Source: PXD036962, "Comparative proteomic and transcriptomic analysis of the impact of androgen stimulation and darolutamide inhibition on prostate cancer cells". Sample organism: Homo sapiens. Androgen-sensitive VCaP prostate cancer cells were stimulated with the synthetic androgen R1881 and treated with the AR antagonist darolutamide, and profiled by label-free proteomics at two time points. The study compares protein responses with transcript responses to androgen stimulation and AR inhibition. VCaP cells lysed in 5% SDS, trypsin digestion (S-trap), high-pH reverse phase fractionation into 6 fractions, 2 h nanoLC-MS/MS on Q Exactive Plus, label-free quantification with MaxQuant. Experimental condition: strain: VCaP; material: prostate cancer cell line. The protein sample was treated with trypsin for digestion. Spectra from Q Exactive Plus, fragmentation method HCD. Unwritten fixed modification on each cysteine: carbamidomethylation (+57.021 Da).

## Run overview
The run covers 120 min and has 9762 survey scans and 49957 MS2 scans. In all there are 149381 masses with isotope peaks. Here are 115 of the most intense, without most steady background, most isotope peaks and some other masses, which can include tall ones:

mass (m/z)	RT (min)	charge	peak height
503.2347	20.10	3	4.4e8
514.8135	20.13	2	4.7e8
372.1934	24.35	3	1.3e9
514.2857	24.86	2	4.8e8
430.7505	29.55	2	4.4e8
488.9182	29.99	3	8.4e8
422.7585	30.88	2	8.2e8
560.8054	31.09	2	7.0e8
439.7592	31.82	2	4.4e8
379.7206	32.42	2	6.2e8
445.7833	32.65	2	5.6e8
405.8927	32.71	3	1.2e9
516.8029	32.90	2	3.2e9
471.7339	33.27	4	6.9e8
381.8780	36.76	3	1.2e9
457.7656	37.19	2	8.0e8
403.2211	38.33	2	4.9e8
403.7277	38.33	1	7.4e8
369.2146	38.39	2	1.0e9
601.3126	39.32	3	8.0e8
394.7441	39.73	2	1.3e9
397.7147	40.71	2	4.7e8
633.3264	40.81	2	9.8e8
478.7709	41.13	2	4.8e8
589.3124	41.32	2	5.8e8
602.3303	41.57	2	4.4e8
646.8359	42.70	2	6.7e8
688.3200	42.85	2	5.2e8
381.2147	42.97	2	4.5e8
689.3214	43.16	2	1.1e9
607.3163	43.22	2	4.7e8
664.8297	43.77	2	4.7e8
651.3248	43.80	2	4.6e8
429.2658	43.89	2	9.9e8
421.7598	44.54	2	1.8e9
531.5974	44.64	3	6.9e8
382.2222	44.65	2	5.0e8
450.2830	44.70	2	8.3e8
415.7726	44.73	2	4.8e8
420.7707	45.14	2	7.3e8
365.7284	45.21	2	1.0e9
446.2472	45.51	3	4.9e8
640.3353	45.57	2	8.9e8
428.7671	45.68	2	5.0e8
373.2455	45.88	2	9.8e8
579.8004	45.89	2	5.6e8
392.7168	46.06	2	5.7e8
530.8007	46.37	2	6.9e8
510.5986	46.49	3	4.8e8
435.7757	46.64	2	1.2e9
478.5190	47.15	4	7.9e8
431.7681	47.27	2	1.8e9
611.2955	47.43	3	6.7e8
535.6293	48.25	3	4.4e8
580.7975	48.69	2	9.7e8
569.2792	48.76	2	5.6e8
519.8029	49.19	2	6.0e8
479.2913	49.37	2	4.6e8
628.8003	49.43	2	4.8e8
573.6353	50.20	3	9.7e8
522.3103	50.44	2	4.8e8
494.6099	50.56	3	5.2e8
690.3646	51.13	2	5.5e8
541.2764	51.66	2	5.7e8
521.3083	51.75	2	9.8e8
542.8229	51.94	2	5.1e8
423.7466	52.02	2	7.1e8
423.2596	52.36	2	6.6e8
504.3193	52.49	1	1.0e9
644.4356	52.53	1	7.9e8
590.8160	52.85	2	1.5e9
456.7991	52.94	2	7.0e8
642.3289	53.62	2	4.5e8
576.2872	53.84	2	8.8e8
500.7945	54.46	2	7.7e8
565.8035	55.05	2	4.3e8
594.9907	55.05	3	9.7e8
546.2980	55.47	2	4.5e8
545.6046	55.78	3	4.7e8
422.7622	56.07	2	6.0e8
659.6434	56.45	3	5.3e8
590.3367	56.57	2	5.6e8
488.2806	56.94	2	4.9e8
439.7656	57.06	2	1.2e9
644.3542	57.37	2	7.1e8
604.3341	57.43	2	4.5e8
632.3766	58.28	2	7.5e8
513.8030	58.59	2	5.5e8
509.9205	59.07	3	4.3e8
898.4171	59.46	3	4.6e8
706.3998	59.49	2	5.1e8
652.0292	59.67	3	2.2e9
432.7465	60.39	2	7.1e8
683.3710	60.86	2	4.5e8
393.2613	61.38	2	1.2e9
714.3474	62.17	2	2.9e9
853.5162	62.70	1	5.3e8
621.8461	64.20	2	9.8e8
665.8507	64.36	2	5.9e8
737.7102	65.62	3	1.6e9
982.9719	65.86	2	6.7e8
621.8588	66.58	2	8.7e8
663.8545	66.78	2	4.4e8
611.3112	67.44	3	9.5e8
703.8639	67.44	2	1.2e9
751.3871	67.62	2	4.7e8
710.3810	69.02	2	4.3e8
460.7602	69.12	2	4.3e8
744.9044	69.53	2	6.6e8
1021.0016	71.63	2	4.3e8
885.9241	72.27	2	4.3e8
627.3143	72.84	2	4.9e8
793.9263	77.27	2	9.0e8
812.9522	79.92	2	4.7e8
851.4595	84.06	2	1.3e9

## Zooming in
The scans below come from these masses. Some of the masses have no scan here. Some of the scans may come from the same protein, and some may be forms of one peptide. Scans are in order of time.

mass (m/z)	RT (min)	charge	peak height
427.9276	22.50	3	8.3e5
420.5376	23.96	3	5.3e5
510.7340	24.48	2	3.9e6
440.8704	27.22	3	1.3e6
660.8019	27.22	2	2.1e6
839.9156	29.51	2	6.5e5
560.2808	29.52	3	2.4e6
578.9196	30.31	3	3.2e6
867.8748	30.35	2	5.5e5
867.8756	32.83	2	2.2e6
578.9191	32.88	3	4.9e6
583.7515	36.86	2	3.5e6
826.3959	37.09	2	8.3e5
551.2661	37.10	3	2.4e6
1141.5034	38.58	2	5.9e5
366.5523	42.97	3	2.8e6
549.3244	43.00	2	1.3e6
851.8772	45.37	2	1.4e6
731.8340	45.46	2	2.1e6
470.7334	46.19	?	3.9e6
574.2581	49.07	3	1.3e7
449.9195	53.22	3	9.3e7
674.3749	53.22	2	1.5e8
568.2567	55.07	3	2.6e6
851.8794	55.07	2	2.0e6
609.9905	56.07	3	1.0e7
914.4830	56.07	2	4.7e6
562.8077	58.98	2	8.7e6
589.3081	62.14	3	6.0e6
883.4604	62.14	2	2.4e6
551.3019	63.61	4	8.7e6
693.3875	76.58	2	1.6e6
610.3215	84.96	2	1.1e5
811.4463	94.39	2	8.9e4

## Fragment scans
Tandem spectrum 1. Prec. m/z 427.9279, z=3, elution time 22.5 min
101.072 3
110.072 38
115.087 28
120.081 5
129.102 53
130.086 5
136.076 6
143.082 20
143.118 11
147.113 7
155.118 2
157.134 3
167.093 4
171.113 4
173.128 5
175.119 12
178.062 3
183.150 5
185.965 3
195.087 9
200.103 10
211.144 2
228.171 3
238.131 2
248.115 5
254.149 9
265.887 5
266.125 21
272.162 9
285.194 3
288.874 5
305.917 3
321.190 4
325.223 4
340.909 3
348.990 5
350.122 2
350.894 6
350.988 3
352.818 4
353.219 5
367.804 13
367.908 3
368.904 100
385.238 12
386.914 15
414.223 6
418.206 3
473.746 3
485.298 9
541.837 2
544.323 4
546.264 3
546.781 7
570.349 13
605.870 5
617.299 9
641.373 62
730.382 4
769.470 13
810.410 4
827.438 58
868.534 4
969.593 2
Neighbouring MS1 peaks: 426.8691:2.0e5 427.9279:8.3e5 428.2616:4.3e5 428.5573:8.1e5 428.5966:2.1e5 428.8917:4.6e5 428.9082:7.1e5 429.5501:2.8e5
Peak identities: y1 175.12 | y5 544.32 | y6 641.37 | y6 2+ 321.19 | y7 769.47 | y7 2+ 385.24 | y8 868.53 | y9 969.59 | y9 2+ 485.30 | y10 2+ 541.84 | y11 2+ 570.35 | y12 2+ 605.87 | b2 143.08 | b3 200.10 | a2 115.09 | int(GLT-H2O) 254.15 | int(GLT) 272.16 | int(VKP) 325.22
Shortlist:
1) AAGLTVKPSGKPR	very high
Source protein: Melanophilin (MLPH, Q9BV36)

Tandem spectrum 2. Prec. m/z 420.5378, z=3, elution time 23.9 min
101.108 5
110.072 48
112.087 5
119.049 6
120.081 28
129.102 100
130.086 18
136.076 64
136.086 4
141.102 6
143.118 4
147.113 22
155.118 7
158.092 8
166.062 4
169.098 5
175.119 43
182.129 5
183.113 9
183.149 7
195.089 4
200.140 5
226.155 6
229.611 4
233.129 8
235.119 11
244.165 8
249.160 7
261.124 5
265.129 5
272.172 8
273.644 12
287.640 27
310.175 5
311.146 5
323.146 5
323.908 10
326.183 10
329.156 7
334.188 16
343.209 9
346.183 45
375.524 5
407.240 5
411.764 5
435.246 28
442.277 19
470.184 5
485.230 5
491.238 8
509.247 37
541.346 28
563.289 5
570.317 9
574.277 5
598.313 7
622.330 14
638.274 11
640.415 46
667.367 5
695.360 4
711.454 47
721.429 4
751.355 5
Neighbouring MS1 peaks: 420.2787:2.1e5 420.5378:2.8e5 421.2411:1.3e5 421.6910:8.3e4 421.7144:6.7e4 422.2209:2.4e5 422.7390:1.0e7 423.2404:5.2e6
Peak identities: y1 175.12 | y3 346.18 | y4 509.25 | y5 622.33 | b2 169.10 | b5 491.24 | b6 638.27 | b7 751.36 | y1-NH3 158.09 | y3-NH3 329.16 | b6-CH4SO 574.28 | a2 141.10 | int(HNA) 323.15 | int(HNAM(ox)) 470.18 | imm H 110.07 | imm R-NH3 112.09 | imm Y 136.08
Shortlist:
1) APHNAM(ox)LYGNR	very high
Source protein: WD and tetratricopeptide repeats protein 1 (WDTC1, Q8N5D0)

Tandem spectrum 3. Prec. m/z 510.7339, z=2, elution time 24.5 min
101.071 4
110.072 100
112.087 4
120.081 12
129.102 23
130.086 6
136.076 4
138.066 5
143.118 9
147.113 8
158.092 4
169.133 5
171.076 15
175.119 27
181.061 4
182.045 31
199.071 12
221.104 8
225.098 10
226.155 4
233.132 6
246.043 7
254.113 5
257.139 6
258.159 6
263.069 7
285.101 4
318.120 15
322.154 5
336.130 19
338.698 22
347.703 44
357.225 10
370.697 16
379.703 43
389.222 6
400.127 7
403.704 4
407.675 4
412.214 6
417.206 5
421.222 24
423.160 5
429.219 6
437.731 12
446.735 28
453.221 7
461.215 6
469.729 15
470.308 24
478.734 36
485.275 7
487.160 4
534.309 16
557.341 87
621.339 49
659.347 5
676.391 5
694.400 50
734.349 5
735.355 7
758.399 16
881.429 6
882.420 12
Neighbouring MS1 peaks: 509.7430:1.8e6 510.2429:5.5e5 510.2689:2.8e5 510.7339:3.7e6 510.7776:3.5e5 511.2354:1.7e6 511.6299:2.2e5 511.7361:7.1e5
Peak identities: y1 175.12 | y2 322.15 | y3 421.22 | y4 534.31 | y5 621.34 | y6 758.40 | y6 2+ 379.70 | y7 2+ 453.22 | b2 263.07 | b3 400.13 | b4 487.16 | y1-NH3 158.09 | y3-CH4SO 357.23 | y4-CH4SO 470.31 | y5-CH4SO 557.34 | y6-CH4SO 694.40 | y6-CH4SO 2+ 347.70 | y6-H2O 2+ 370.70 | b2-CH4SO 199.07 | b3-CH4SO 336.13 | b4-CH4SO 423.16 | precursor-CH4SO 2+ 478.73 | imm H 110.07 | imm R-NH3 112.09
Shortlist:
1) DM(ox)HSLVM(ox)R	very high
Source protein: SPRY domain-containing protein 7 (SPRYD7, Q5W111)

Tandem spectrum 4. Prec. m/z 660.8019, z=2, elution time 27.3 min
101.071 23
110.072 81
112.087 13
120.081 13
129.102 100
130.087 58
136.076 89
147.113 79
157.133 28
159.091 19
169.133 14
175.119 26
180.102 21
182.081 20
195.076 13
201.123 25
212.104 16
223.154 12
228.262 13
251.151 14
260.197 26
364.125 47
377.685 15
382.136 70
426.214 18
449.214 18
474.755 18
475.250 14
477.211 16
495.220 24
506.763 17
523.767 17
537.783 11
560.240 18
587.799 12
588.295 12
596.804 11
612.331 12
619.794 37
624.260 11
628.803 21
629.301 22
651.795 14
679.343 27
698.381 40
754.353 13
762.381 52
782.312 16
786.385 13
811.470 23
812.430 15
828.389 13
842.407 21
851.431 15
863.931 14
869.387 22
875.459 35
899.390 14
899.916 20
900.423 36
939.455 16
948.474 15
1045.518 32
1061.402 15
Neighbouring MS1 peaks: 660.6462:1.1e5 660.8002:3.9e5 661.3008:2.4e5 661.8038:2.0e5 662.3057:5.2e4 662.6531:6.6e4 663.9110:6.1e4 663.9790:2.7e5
Peak identities: y1 147.11 | y2 260.20 | y6 679.34 | y8 939.46 | b3 382.14 | b4 495.22 | b9 1061.40 | y1-H2O 129.10 | y1-NH3 130.09 | y7-CH4SO 762.38 | y8-CH4SO 875.46 | b3-H2O 364.13 | b4-H2O 477.21 | b7-H2O 782.31 | precursor-CH4SO 2+ 628.80 | precursor-H2O 2+ 651.80 | imm H 110.07 | precursor-CH4SO 2+ isotope 629.30
Shortlist:
1) EDHLM(ox)SAM(ox)NIK	very high
Source protein: Polyhomeotic-like protein 2 (PHC2, Q8IXK0) (or a close relative)

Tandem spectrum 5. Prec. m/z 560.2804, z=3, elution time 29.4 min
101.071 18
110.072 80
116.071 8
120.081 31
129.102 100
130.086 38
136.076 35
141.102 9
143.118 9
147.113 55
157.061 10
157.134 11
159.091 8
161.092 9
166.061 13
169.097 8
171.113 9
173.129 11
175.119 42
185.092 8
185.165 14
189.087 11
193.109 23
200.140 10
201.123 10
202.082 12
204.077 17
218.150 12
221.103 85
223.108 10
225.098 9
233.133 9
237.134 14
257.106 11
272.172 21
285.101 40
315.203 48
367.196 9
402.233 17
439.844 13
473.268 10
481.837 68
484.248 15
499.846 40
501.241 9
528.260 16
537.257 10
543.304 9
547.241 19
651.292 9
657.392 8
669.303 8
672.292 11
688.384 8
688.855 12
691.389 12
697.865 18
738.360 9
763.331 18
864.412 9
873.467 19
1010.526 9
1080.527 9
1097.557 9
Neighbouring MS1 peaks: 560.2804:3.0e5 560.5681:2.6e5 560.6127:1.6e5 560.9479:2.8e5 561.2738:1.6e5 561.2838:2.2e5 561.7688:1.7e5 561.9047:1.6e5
Peak identities: y1 147.11 | y2 218.15 | y3 315.20 | y4 402.23 | y5 473.27 | y7 657.39 | y9 873.47 | y10 1010.53 | y11 1097.56 | y14 2+ 697.87 | b2 285.10 | b6 669.30 | b10 2+ 547.24 | y1-H2O 129.10 | y1-NH3 130.09 | y2-H2O 200.14 | y2-NH3 201.12 | y4-NH3 2+ 193.11 | y11-NH3 1080.53 | y14-H2O 2+ 688.86 | b2-CH4SO 221.10 | b6-H2O 651.29 | a2 257.11 | imm H 110.07
Shortlist:
1) M(ox)HPSLSHSEALASPAK	very high
Source protein: Rapamycin-insensitive companion of mTOR (RICTOR, Q6R327)

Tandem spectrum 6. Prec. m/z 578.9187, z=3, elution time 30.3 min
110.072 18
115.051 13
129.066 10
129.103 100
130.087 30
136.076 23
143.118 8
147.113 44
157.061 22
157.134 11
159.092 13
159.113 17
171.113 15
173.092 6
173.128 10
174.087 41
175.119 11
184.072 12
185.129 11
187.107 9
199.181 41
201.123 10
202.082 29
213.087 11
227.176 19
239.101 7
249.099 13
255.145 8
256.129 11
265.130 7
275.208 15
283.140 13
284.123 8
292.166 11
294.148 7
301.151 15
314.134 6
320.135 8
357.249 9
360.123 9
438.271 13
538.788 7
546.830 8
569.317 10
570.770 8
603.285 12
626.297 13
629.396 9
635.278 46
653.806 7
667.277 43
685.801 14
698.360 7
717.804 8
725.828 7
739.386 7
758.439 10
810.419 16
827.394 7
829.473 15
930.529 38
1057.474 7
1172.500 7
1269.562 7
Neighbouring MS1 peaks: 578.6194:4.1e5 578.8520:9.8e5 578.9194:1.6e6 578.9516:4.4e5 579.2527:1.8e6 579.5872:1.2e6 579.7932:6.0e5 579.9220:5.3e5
Peak identities: y1 147.11 | y2 275.21 | y3 438.27 | y4 569.32 | y5 698.36 | y6 827.39 | y10 2+ 667.28 | y11 2+ 717.80 | b2 202.08 | b3 301.15 | y1-H2O 129.10 | y1-NH3 130.09 | y8-CH4SO 1057.47 | y9-CH4SO 1172.50 | y10-CH4SO 2+ 635.28 | y11-CH4SO 2+ 685.80 | b2-H2O 184.07 | b3-H2O 283.14 | b3-NH3 284.12 | a2 174.09 | int(TPD) 314.13 | int(PDM(ox)) 360.12 | imm Y 136.08
Shortlist:
1) NSVTPDM(ox)M(ox)EEMYKK	very high
Source protein: Large ribosomal subunit protein uL18 (RPL5, P46777)
Probably mixed in: IITAESGKPLK, charge 2, m/z 578.85; its peaks: b2 227.18 | y3 357.25 | y6 629.40 | y7 758.44 | y8 829.47 | y9 930.53

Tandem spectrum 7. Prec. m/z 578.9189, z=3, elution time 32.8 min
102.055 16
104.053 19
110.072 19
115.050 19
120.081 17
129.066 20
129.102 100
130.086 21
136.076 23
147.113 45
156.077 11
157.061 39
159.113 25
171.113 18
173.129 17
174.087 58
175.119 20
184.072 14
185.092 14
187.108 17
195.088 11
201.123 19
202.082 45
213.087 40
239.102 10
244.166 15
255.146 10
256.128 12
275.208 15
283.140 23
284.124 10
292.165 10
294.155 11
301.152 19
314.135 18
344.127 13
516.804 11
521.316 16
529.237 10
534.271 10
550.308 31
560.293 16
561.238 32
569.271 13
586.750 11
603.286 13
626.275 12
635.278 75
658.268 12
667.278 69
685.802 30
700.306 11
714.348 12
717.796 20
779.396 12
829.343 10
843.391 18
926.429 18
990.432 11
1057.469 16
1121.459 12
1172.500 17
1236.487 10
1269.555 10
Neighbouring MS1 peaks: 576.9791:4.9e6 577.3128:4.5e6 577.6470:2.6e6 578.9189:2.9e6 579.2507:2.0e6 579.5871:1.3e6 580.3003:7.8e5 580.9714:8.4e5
The same precursor as scan 6, but 2 min later. A modification may sit on another residue here, which would move the fragments between the two sites. Shared peaks include scan 6's b2, b3, y1, y2, y10 2+ and y11 2+.
Peak identities: y1 147.11 | y2 275.21 | y5 714.35 | y6 843.39 | y7 990.43 | y8 1121.46 | y8 2+ 561.24 | y9 1236.49 | y10 2+ 667.28 | y11 2+ 717.80 | b2 202.08 | b3 301.15 | y1-H2O 129.10 | y1-NH3 130.09 | y6-CH4SO 779.40 | y7-CH4SO 926.43 | y8-CH4SO 1057.47 | y8-CH4SO 2+ 529.24 | y9-CH4SO 1172.50 | y10-CH4SO 1269.56 | y10-CH4SO 2+ 635.28 | y10-H2O 2+ 658.27 | y11-CH4SO 2+ 685.80 | b2-H2O 184.07 | b3-H2O 283.14 | b3-NH3 284.12 | a2 174.09 | int(TPD) 314.14 | int(PDM) 344.13 | imm E 102.06 | imm M 104.05 | imm Y 136.08
Shortlist:
1) NSVTPDMM(ox)EEM(ox)YKK	high
Source protein: Large ribosomal subunit protein uL18 (RPL5, P46777)

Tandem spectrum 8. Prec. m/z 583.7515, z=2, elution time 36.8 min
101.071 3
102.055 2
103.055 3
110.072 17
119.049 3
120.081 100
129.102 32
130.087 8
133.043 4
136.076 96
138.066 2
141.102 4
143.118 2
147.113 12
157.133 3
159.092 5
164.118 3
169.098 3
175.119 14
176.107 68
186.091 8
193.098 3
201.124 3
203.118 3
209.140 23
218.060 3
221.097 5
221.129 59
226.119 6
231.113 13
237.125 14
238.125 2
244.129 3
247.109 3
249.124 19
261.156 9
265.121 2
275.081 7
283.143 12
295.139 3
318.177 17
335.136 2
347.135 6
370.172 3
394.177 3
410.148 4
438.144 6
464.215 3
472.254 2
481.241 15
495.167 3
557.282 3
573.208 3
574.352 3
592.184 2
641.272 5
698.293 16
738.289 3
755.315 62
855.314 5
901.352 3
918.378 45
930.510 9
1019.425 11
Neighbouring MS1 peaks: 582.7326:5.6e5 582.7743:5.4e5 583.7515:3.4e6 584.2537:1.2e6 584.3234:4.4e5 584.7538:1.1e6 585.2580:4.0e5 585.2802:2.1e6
Peak identities: y1 147.11 | y2 261.16 | y3 318.18 | y4 481.24 | y5 641.27 | y6 698.29 | y7 755.32 | y8 918.38 | y9 1019.43 | b2 249.12 | y1-H2O 129.10 | y1-NH3 130.09 | y2-NH3 244.13 | y4-NH3 464.22 | y7-NH3 738.29 | y8-NH3 901.35 | b2-H2O 231.11 | b3-H2O 394.18 | a2 221.13 | int(GC) 218.06 | int(TY-CO) 237.13 | int(TY-H2O) 247.11 | int(TY) 265.12 | int(GGC) 275.08 | int(YGN) 335.14 | int(YGGC) 438.14 | int(CYGN) 495.17 | imm F 120.08 | imm C(cam) 133.04 | imm Y 136.08
Shortlist:
1) FTYGGCYGNK	very high
Source protein: Kunitz-type protease inhibitor 1 (SPINT1, O43278)

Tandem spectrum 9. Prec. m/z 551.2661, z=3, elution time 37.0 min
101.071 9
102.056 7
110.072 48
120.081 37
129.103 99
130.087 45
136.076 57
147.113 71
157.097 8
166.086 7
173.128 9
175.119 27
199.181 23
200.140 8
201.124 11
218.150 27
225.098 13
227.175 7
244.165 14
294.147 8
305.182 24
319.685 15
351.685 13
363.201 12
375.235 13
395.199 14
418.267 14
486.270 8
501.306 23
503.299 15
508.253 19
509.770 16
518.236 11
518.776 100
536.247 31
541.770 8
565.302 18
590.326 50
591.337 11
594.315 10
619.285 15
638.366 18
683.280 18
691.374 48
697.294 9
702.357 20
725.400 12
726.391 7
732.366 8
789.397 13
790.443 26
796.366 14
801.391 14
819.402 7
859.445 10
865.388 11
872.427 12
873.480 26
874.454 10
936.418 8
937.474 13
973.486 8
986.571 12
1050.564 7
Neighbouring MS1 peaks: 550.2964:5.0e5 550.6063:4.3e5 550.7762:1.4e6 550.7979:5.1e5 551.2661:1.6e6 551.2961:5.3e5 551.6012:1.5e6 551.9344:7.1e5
Peak identities: y1 175.12 | y3 375.24 | y4 503.30 | y5 590.33 | y6 691.37 | y7 790.44 | y8 937.47 | y9 1050.56 | y10 2+ 594.32 | y12 2+ 702.36 | y4-NH3 486.27 | y8-CH4SO 873.48 | y9-CH4SO 986.57 | b6-H2O 697.29 | imm Q 101.07 | imm E 102.06 | imm H 110.07
Shortlist:
1) M(ox)TESHLM(ox)VTSQSLR	very high
Source protein: DCC-interacting protein 13-beta (APPL2, Q8NEU8)

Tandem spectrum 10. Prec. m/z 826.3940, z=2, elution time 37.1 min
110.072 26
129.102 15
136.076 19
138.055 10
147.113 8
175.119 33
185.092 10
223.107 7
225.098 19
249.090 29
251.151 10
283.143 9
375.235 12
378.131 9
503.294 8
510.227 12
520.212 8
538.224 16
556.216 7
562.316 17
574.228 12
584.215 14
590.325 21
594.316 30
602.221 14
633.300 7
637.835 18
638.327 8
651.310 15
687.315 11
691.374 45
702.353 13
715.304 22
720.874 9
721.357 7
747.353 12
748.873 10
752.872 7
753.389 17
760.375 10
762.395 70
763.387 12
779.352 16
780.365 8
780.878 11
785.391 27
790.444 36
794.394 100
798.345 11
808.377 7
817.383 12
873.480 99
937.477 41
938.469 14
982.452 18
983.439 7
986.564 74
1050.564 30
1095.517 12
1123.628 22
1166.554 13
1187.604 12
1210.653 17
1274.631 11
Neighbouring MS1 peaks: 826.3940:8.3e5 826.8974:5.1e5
The same neutral mass as scan 9, at another charge and at about the same time. Shared peaks include that scan's y4, y5, y6, y7, y8, y9, y10 2+ and y12 2+.
Peak identities: y1 175.12 | y3 375.24 | y4 503.29 | y5 590.33 | y6 691.37 | y7 790.44 | y8 937.48 | y9 1050.56 | y10 1187.60 | y10 2+ 594.32 | y11 1274.63 | y11 2+ 637.84 | y12 2+ 702.35 | y13 2+ 752.87 | b2 249.09 | b3 378.13 | b5 602.22 | b6 715.30 | y8-CH4SO 873.48 | y9-CH4SO 986.56 | y10-CH4SO 1123.63 | y10-CH4SO 2+ 562.32 | y11-CH4SO 1210.65 | y13-CH4SO 2+ 720.87 | b2-CH4SO 185.09 | b5-CH4SO 538.22 | b5-H2O 584.22 | b6-CH4SO 651.31 | b7-CH4SO 798.35 | a5 574.23 | a6 687.32 | precursor-CH4SO 2+ 794.39 | precursor-H2O 2+ 817.38 | imm H 110.07
Shortlist:
1) M(ox)TESHLM(ox)VTSQSLR	very high
Source protein: DCC-interacting protein 13-beta (APPL2, Q8NEU8)

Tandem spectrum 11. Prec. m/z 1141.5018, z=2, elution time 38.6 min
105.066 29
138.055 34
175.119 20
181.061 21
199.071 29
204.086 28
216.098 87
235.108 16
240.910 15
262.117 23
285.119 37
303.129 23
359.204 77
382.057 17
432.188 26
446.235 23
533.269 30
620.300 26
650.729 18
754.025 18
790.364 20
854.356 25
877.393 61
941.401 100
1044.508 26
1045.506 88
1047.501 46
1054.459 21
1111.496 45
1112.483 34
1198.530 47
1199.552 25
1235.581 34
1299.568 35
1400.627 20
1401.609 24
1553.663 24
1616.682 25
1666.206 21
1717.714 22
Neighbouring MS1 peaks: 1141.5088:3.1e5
Peak identities: y1 175.12 | y3 359.20 | y4 446.24 | y5 533.27 | y6 620.30 | y8 854.36 | y9 941.40 | y11 1111.50 | y12 1198.53 | y13 1299.57 | y14 1400.63 | y16 1616.68 | b2 216.10 | b3 303.13 | y8-CH4SO 790.36 | y11-CH4SO 1047.50 | y13-CH4SO 1235.58 | b2-NH3 199.07 | b3-H2O 285.12 | b4-H2O 432.19 | int(SF) 235.11 | int(FN) 262.12
Shortlist:
1) SQSFNTDTTTSGISSM(ox)SSSPSR at M+1	very high
Source protein: Rapamycin-insensitive companion of mTOR (RICTOR, Q6R327)

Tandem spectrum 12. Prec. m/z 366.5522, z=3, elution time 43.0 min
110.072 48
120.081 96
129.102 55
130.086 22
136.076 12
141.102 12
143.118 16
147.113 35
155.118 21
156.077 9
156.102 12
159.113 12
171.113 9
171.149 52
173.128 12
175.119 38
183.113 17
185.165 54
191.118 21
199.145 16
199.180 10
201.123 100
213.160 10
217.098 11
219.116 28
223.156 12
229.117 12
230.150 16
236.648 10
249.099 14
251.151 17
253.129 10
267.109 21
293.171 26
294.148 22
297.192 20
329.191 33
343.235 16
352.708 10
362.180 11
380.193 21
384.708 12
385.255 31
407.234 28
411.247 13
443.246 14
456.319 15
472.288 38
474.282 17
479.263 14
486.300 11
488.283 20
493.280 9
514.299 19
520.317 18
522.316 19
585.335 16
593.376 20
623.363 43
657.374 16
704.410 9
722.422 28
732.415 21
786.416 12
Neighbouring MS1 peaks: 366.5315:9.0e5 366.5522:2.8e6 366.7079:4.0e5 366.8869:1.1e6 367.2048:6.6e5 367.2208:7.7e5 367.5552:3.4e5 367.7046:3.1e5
Peak identities: y1 147.11 | y2 294.15 | y3 407.23 | y4 520.32 | y5 657.37 | y5 2+ 329.19 | y6 786.42 | y7 2+ 443.25 | b2 213.16 | y1-H2O 129.10 | y1-NH3 130.09 | y2-CH4SO 230.15 | y3-CH4SO 343.24 | y4-CH4SO 456.32 | y5-CH4SO 593.38 | y5-CH4SO 2+ 297.19 | y6-CH4SO 722.42 | y6-H2O 2+ 384.71 | y7-CH4SO 2+ 411.25 | a2 185.17 | int(EHI-H2O) 362.18 | int(EHI) 380.19 | int(VEHI) 479.26 | int(EHII) 493.28 | imm H 110.07
Shortlist:
1) IVVEHIIM(ox)K	very high
Source protein: Transmembrane protein 33 (TMEM33, P57088)

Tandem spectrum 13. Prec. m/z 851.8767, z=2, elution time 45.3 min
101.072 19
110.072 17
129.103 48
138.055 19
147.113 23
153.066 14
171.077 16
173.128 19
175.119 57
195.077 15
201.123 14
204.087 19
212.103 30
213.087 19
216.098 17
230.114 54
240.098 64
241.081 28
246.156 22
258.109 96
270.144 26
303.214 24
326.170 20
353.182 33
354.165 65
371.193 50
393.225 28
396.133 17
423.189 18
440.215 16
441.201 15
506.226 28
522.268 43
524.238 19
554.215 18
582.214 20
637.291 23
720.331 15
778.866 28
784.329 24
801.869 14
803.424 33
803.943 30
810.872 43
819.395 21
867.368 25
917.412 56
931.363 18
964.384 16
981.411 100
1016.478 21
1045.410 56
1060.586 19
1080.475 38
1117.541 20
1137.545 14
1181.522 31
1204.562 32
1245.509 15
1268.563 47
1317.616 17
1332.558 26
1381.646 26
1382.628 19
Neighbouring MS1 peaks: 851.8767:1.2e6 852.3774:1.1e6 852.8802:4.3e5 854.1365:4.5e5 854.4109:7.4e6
Peak identities: y1 175.12 | y2 246.16 | y3 393.23 | y4 522.27 | y5 637.29 | y6 784.33 | y7 931.36 | y8 1045.41 | y11 1332.56 | b2 258.11 | b3 371.19 | y6-CH4SO 720.33 | y7-CH4SO 867.37 | y8-CH4SO 981.41 | y9-CH4SO 1080.48 | y10-CH4SO 1181.52 | y11-CH4SO 1268.56 | y12-CH4SO 1381.65 | b2-H2O 240.10 | b2-NH3 241.08 | b3-H2O 353.18 | b3-NH3 354.17 | b4-H2O 440.22 | b4-NH3 441.20 | a1 101.07 | a2 230.11 | int(LS-CO) 173.13 | int(LS) 201.12
Shortlist:
1) QELSTVNM(ox)M(ox)DEFAR	very high
Source protein: Guided entry of tail-anchored proteins factor 1 (GET1, O00258)

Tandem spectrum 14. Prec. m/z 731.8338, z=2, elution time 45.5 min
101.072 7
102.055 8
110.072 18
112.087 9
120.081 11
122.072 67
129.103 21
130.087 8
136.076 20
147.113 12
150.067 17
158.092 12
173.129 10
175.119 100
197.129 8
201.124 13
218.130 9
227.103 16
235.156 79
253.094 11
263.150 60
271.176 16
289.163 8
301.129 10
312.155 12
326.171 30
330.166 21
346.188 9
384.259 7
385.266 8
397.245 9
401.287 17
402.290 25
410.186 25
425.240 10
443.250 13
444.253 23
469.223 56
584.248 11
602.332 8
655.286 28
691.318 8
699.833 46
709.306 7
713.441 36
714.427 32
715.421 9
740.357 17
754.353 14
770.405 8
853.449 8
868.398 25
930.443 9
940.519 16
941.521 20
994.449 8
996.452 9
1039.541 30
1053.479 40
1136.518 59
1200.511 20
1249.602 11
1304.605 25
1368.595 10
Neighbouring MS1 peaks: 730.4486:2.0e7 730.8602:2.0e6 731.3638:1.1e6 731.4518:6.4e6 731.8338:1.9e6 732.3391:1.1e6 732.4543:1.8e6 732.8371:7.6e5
Peak identities: y1 175.12 | y3 469.22 | y4 584.25 | y5 655.29 | y6 754.35 | y7 868.40 | y8 996.45 | y9 1053.48 | b3 410.19 | b6 709.31 | b9 994.45 | y1-NH3 158.09 | imm Q 101.07 | imm H 110.07 | imm R-NH3 112.09 | imm Y 136.08
Shortlist:
1) (fo)-HIMGQNVADYMR	moderate
Source protein: Large ribosomal subunit protein uL18 (RPL5, P46777), if the peptide is right

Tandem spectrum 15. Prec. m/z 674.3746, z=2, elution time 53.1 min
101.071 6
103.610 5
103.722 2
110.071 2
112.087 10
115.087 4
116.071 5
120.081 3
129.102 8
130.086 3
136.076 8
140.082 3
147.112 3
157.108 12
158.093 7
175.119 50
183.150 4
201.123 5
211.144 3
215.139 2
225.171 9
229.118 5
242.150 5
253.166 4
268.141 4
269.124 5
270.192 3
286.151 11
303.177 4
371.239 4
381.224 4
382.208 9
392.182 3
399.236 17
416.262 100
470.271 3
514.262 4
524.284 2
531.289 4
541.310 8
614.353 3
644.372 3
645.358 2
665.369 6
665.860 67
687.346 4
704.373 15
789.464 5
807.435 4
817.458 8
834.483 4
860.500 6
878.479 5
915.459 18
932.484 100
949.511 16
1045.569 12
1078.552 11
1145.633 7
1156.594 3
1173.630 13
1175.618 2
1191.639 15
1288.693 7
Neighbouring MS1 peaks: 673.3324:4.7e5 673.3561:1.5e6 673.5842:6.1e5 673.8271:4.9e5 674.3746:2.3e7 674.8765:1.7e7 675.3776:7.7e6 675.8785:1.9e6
Peak identities: y1 175.12 | y2 303.18 | y3 416.26 | y4 531.29 | y5 644.37 | y6 807.44 | y7 878.48 | y8 949.51 | y9 1078.55 | y10 1191.64 | b2 270.19 | b3 399.24 | b4 470.27 | b5 541.31 | b6 704.37 | b7 817.46 | b8 932.48 | b9 1045.57 | b10 1173.63 | y1-H2O 157.11 | y1-NH3 158.09 | y2-NH3 286.15 | y4-NH3 514.26 | b2-NH3 253.17 | b3-H2O 381.22 | b3-NH3 382.21 | b5-NH3 524.28 | b6-NH3 687.35 | b8-NH3 915.46 | b10-NH3 1156.59 | a3 371.24 | a7 789.46 | a10 1145.63 | precursor-H2O 2+ 665.37 | precursor-NH3 2+ 665.86 | int(LD-CO) 201.12 | int(LD) 229.12 | int(LQ) 242.15 | int(YLD) 392.18 | imm Q 101.07 | imm R-NH3 112.09 | imm Y 136.08
Shortlist:
1) RLEAAYLDLQR	very high
Source protein: Tubulin-specific chaperone A (TBCA, O75347)

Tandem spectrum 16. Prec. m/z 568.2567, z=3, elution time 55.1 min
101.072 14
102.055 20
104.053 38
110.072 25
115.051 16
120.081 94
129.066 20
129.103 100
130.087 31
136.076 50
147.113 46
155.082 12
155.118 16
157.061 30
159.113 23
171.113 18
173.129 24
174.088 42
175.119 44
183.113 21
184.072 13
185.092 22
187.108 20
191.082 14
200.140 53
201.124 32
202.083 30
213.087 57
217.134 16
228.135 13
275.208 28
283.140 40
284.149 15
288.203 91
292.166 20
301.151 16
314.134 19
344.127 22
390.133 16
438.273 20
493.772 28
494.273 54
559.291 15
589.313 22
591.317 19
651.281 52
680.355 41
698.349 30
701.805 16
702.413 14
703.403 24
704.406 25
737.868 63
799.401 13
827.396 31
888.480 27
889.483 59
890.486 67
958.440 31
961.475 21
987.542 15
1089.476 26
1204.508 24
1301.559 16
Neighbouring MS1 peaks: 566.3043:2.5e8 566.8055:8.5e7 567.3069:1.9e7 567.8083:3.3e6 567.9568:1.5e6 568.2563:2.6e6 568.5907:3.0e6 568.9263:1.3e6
Against scan 6, the neutral mass is about 31.99 Da lighter. The peaks in common include that scan's b2, b3, y1, y2, y3, y5 and y6. Moved by the same mass, divided by the ion's charge: that scan's y10 2+ to 651.28, y11 2+ to 701.81.
Peak identities: y1 147.11 | y2 275.21 | y3 438.27 | y5 698.35 | y6 827.40 | y7 958.44 | y8 1089.48 | y9 1204.51 | y10 1301.56 | y10 2+ 651.28 | y11 2+ 701.81 | b2 202.08 | b3 301.15 | y1-H2O 129.10 | y1-NH3 130.09 | b2-H2O 184.07 | b3-H2O 283.14 | a2 174.09 | int(TPD) 314.13 | int(PDM) 344.13 | int(MEE) 390.13 | imm E 102.06 | imm M 104.05 | imm Y 136.08
Shortlist:
1) NSVTPDMMEEMYKK	very high
Source protein: Large ribosomal subunit protein uL18 (RPL5, P46777)

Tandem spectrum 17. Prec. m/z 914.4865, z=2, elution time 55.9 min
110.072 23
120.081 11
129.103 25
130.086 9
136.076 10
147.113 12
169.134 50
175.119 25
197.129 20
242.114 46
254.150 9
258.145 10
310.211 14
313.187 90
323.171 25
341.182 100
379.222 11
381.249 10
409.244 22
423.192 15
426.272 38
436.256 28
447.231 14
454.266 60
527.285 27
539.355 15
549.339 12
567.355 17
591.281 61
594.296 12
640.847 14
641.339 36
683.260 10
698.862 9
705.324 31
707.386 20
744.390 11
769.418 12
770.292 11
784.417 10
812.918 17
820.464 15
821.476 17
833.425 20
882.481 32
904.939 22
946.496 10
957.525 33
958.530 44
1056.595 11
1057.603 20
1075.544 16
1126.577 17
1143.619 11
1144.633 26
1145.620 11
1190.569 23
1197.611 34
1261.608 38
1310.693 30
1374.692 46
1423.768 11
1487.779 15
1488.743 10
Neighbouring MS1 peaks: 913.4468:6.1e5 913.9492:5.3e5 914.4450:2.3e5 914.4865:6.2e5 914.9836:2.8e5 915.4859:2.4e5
Peak identities: y1 147.11 | y3 423.19 | y5 591.28 | y6 705.32 | y7 833.43 | y8 946.50 | y9 1075.54 | y10 1190.57 | y11 1261.61 | y12 1374.69 | y13 1487.78 | y13 2+ 744.39 | b3 242.11 | b4 341.18 | b5 454.27 | b6 567.36 | y1-H2O 129.10 | y1-NH3 130.09 | y2-H2O 258.15 | y5-CH4SO 527.29 | y7-CH4SO 769.42 | y10-CH4SO 1126.58 | y11-CH4SO 1197.61 | y12-CH4SO 1310.69 | b4-H2O 323.17 | b5-H2O 436.26 | b6-H2O 549.34 | a4 313.19 | a5 426.27 | a6 539.36 | precursor-CH4SO 2+ 882.48 | int(GPV) 254.15 | int(PVI) 310.21
Shortlist:
1) SGPVILADEIKNPAM(ox)EK	very high
Source protein: Arfaptin-1 (ARFIP1, P53367)

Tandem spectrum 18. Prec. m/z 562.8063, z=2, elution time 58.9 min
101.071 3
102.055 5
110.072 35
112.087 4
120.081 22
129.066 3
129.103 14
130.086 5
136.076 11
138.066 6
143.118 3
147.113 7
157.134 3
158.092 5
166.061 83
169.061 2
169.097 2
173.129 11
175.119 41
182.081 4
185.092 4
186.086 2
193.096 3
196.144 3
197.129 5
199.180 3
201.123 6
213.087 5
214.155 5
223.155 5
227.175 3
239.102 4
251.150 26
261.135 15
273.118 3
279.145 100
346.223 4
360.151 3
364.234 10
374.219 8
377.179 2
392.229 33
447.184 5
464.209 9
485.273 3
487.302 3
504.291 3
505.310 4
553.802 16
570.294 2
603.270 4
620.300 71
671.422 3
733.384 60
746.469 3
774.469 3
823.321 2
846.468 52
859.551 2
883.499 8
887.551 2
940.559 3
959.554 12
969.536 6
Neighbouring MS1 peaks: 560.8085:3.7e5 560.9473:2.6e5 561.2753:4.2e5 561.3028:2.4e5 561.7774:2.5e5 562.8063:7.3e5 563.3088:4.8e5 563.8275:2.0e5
Peak identities: y1 175.12 | y3 377.18 | y4 464.21 | y6 620.30 | y7 733.38 | y8 846.47 | y9 959.55 | b1 166.06 | b2 279.15 | b3 392.23 | b4 505.31 | y1-NH3 158.09 | y2-NH3 273.12 | y3-NH3 360.15 | y4-NH3 447.18 | y6-NH3 603.27 | b2-H2O 261.14 | b3-H2O 374.22 | b4-H2O 487.30 | a1 138.07 | a2 251.15 | a3 364.23 | precursor-H2O 2+ 553.80 | int(LL-CO) 199.18 | int(LL) 227.18 | imm H 110.07 | imm R-NH3 112.09
Shortlist:
1) (fo)-HLLIGVSSDR	high
Source protein: ATP synthase F(1) complex subunit gamma, mitochondrial (ATP5F1C, P36542)

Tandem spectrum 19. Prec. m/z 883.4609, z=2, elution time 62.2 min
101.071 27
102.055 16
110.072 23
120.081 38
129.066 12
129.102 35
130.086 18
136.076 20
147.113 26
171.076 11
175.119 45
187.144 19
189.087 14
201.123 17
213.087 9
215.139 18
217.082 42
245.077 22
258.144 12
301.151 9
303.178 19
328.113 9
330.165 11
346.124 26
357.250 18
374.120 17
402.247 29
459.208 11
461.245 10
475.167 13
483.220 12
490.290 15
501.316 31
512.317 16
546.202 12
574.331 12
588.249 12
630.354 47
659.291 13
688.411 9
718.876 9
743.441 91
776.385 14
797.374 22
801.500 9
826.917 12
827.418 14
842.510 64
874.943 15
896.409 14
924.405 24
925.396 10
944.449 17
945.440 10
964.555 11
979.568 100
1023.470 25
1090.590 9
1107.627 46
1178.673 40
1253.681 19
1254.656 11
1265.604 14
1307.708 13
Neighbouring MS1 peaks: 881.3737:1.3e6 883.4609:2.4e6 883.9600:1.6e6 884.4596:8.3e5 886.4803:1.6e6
Peak identities: y1 175.12 | y2 303.18 | y3 402.25 | y4 501.32 | y5 630.35 | y6 743.44 | y7 842.51 | y8 979.57 | y8 2+ 490.29 | y9 1107.63 | y10 1178.67 | y11 1307.71 | y12 2+ 718.88 | y13 2+ 776.39 | y14 2+ 826.92 | b2 215.14 | b3 330.17 | b4 459.21 | b5 588.25 | b6 659.29 | b8 924.41 | b9 1023.47 | b11 1265.60 | y9-NH3 1090.59 | a2 187.14 | a8 896.41 | precursor-NH3 2+ 874.94 | int(TD-CO) 189.09 | int(TD) 217.08 | int(DE) 245.08 | int(TDE-H2O) 328.11 | int(TDE) 346.12 | int(DEE) 374.12 | int(TDEE) 475.17 | imm Q 101.07 | imm E 102.06 | imm H 110.07 | y14 2+ isotope 827.42
Shortlist:
1) LTDEEAQHVLEVVQR	very high
Source protein: Melanophilin (MLPH, Q9BV36)

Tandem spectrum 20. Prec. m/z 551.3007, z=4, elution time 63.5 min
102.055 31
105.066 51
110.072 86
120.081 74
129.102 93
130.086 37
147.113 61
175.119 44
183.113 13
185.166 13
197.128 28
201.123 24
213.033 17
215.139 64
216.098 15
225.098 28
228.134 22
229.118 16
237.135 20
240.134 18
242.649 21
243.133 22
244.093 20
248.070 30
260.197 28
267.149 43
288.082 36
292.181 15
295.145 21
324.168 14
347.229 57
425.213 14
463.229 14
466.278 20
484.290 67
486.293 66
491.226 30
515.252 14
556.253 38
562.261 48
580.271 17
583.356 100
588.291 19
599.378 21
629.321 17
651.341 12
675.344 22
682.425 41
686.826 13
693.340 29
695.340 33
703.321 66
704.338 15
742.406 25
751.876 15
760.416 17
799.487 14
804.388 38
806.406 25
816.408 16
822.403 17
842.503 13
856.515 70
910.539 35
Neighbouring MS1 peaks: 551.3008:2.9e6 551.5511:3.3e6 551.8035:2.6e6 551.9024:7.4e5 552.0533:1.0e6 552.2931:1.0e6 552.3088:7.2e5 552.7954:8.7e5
Peak identities: y1 147.11 | y2 260.20 | y3 347.23 | y4 484.29 | y4 2+ 242.65 | y5 583.36 | y5 2+ 292.18 | y6 682.43 | y8 910.54 | b2 243.13 | b5 580.27 | b7 822.40 | b12 2+ 704.34 | y1-H2O 129.10 | y1-NH3 130.09 | y4-H2O 466.28 | b4-H2O 491.23 | b5-H2O 562.26 | b6-H2O 675.34 | b7-H2O 804.39 | b10-H2O 2+ 588.29 | b12-H2O 2+ 695.34 | b13-H2O 2+ 751.88 | a1 102.06 | a2 215.14 | int(SL-H2O) 183.11 | int(SL) 201.12 | int(NE-CO) 216.10 | int(HS) 225.10 | int(EV) 229.12 | int(VH) 237.14 | int(NE) 244.09 | int(VHS) 324.17 | imm H 110.07
Shortlist:
1) ELEHALEKNEVDLVVHSLK	very high
Source protein: Porphobilinogen deaminase (HMBS, P08397)

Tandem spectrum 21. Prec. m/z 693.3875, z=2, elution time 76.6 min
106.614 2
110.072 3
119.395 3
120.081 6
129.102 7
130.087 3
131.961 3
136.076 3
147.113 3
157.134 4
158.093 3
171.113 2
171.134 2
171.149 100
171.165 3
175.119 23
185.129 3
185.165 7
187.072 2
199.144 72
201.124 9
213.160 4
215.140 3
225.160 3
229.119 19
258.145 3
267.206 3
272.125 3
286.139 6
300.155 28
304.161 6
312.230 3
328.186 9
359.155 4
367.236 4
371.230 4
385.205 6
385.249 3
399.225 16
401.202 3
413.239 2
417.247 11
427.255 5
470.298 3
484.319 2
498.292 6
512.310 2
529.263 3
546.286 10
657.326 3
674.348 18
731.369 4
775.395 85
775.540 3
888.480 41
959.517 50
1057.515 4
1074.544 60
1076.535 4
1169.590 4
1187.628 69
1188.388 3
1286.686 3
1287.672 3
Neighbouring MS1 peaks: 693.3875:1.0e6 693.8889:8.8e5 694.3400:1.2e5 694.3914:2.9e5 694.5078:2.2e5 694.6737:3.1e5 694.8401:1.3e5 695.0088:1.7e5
Peak identities: y1 175.12 | y2 304.16 | y3 417.25 | y4 546.29 | y5 674.35 | y6 775.40 | y7 888.48 | y8 959.52 | y9 1074.54 | y10 1187.63 | y11 1286.69 | b2 199.14 | b3 312.23 | b4 427.26 | b5 498.29 | y1-NH3 158.09 | y4-NH3 529.26 | y5-NH3 657.33 | y9-NH3 1057.52 | a2 171.15 | a5 470.30 | int(AI-CO) 157.13 | int(AI) 185.13 | int(VL-CO) 185.17 | int(DA) 187.07 | int(LD-CO) 201.12 | int(VL) 213.16 | int(IT) 215.14 | int(LD) 229.12 | int(LDA) 300.16 | int(VLD) 328.19 | int(TQE) 359.16 | int(VLDA) 399.23 | int(DAIT) 401.20 | int(LDAI) 413.24
Shortlist:
1) VVLDAITQELER	very high
Source protein: SWI/SNF-related matrix-associated actin-dependent regulator of chromatin subfamily A-like protein 1 (SMARCAL1, Q9NZC9)

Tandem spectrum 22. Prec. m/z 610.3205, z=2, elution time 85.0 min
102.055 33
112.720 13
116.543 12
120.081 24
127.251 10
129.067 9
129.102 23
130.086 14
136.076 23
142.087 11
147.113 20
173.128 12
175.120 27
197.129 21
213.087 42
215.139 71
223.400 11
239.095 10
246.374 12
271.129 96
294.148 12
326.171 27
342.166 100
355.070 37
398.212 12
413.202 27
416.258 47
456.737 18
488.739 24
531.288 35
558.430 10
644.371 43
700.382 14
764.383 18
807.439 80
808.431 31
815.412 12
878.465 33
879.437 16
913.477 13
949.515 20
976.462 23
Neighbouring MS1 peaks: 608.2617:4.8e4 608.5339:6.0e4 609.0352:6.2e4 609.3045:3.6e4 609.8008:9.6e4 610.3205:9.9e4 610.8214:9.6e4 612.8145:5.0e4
Compared with scan 15, the neutral mass is about 128.11 Da lighter. Recurring here: scan 15's y1, y3, y4, y5, y6, y7 and y8. Moved by the same mass: scan 15's b2 to 142.09 (b1 here), b3 to 271.13 (b2 here), b4 to 342.17 (b3 here), b5 to 413.20 (b4 here).
Peak identities: y1 175.12 | y3 416.26 | y4 531.29 | y5 644.37 | y6 807.44 | y7 878.47 | y8 949.52 | b1 142.09 | b2 271.13 | b3 342.17 | b4 413.20 | imm E 102.06 | imm Y 136.08
Shortlist:
1) (fo)-LEAAYLDLQR	high
Source protein: Tubulin-specific chaperone A (TBCA, O75347)

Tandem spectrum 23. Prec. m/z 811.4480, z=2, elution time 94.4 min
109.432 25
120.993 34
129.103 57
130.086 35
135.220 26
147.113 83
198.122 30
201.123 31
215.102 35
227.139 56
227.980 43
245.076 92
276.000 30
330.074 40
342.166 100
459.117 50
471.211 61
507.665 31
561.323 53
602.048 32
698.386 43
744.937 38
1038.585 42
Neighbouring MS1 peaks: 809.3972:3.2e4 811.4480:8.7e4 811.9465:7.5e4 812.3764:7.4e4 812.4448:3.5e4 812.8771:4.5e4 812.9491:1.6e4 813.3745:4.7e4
Peak identities: y1 147.11 | y5 561.32 | y6 698.39 | y9 1038.59 | b2 227.14 | b3 342.17 | b4 471.21 | y1-H2O 129.10 | y1-NH3 130.09 | y2-NH3 201.12 | int(VD) 215.10 | int(DE) 245.08
Shortlist:
1) (fo)-VVDELNLLHTELAK	high
Source protein: DCC-interacting protein 13-beta (APPL2, Q8NEU8)

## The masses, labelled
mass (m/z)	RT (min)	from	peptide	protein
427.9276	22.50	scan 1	AAGLTVKPSGKPR	MLPH
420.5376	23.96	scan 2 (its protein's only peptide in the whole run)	APHNAM(ox)LYGNR	WDTC1 (rests on one peptide)
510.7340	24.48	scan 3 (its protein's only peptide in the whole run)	DM(ox)HSLVM(ox)R	SPRYD7 (rests on one peptide)
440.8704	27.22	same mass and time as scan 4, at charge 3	EDHLM(ox)SAM(ox)NIK	PHC2 (or a close relative)
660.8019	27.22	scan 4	EDHLM(ox)SAM(ox)NIK	PHC2 (or a close relative)
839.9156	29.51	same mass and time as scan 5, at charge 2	M(ox)HPSLSHSEALASPAK	RICTOR
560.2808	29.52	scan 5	M(ox)HPSLSHSEALASPAK	RICTOR
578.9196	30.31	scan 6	NSVTPDM(ox)M(ox)EEMYKK	RPL5
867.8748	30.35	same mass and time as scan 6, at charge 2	NSVTPDM(ox)M(ox)EEMYKK	RPL5
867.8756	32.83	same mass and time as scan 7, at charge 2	NSVTPDMM(ox)EEM(ox)YKK	RPL5
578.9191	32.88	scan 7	NSVTPDMM(ox)EEM(ox)YKK	RPL5
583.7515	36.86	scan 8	FTYGGCYGNK	SPINT1
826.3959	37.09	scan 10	M(ox)TESHLM(ox)VTSQSLR	APPL2
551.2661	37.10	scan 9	M(ox)TESHLM(ox)VTSQSLR	APPL2
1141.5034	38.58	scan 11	SQSFNTDTTTSGISSM(ox)SSSPSR at M+1	RICTOR
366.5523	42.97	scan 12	IVVEHIIM(ox)K	TMEM33
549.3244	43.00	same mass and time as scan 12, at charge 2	IVVEHIIM(ox)K	TMEM33
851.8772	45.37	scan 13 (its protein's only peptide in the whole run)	QELSTVNM(ox)M(ox)DEFAR	GET1 (rests on one peptide)
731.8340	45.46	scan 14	(fo)-HIMGQNVADYMR (uncertain)	RPL5, if the peptide is right
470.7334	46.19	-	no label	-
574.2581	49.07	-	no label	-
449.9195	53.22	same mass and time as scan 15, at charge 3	RLEAAYLDLQR	TBCA
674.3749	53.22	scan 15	RLEAAYLDLQR	TBCA
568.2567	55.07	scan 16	NSVTPDMMEEMYKK	RPL5
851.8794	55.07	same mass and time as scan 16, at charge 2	NSVTPDMMEEMYKK	RPL5
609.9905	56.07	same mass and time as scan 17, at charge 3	SGPVILADEIKNPAM(ox)EK	ARFIP1
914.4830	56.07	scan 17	SGPVILADEIKNPAM(ox)EK	ARFIP1
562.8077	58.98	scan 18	(fo)-HLLIGVSSDR	ATP5F1C
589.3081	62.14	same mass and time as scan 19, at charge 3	LTDEEAQHVLEVVQR	MLPH
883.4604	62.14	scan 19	LTDEEAQHVLEVVQR	MLPH
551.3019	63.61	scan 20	ELEHALEKNEVDLVVHSLK	HMBS
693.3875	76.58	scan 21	VVLDAITQELER	SMARCAL1
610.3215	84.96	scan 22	(fo)-LEAAYLDLQR	TBCA
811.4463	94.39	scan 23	(fo)-VVDELNLLHTELAK	APPL2

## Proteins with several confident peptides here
- Scans 1 and 19: 2 peptides of Melanophilin (MLPH, Q9BV36). These scans cover residues 10-24 and 495-507 of its 600 residues.
- Scans 5 and 11: 2 peptides of Rapamycin-insensitive companion of mTOR (RICTOR, Q6R327). These scans cover residues 1217-1238 and 1341-1356 of its 1708 residues.
- Scans 9, 10 and 23: 2 peptides of DCC-interacting protein 13-beta (APPL2, Q8NEU8). These scans cover residues 92-105 and 532-545 of its 664 residues.
- Scans 15 and 22: 2 peptides of Tubulin-specific chaperone A (TBCA, O75347). These scans cover residues 70-80 of its 108 residues.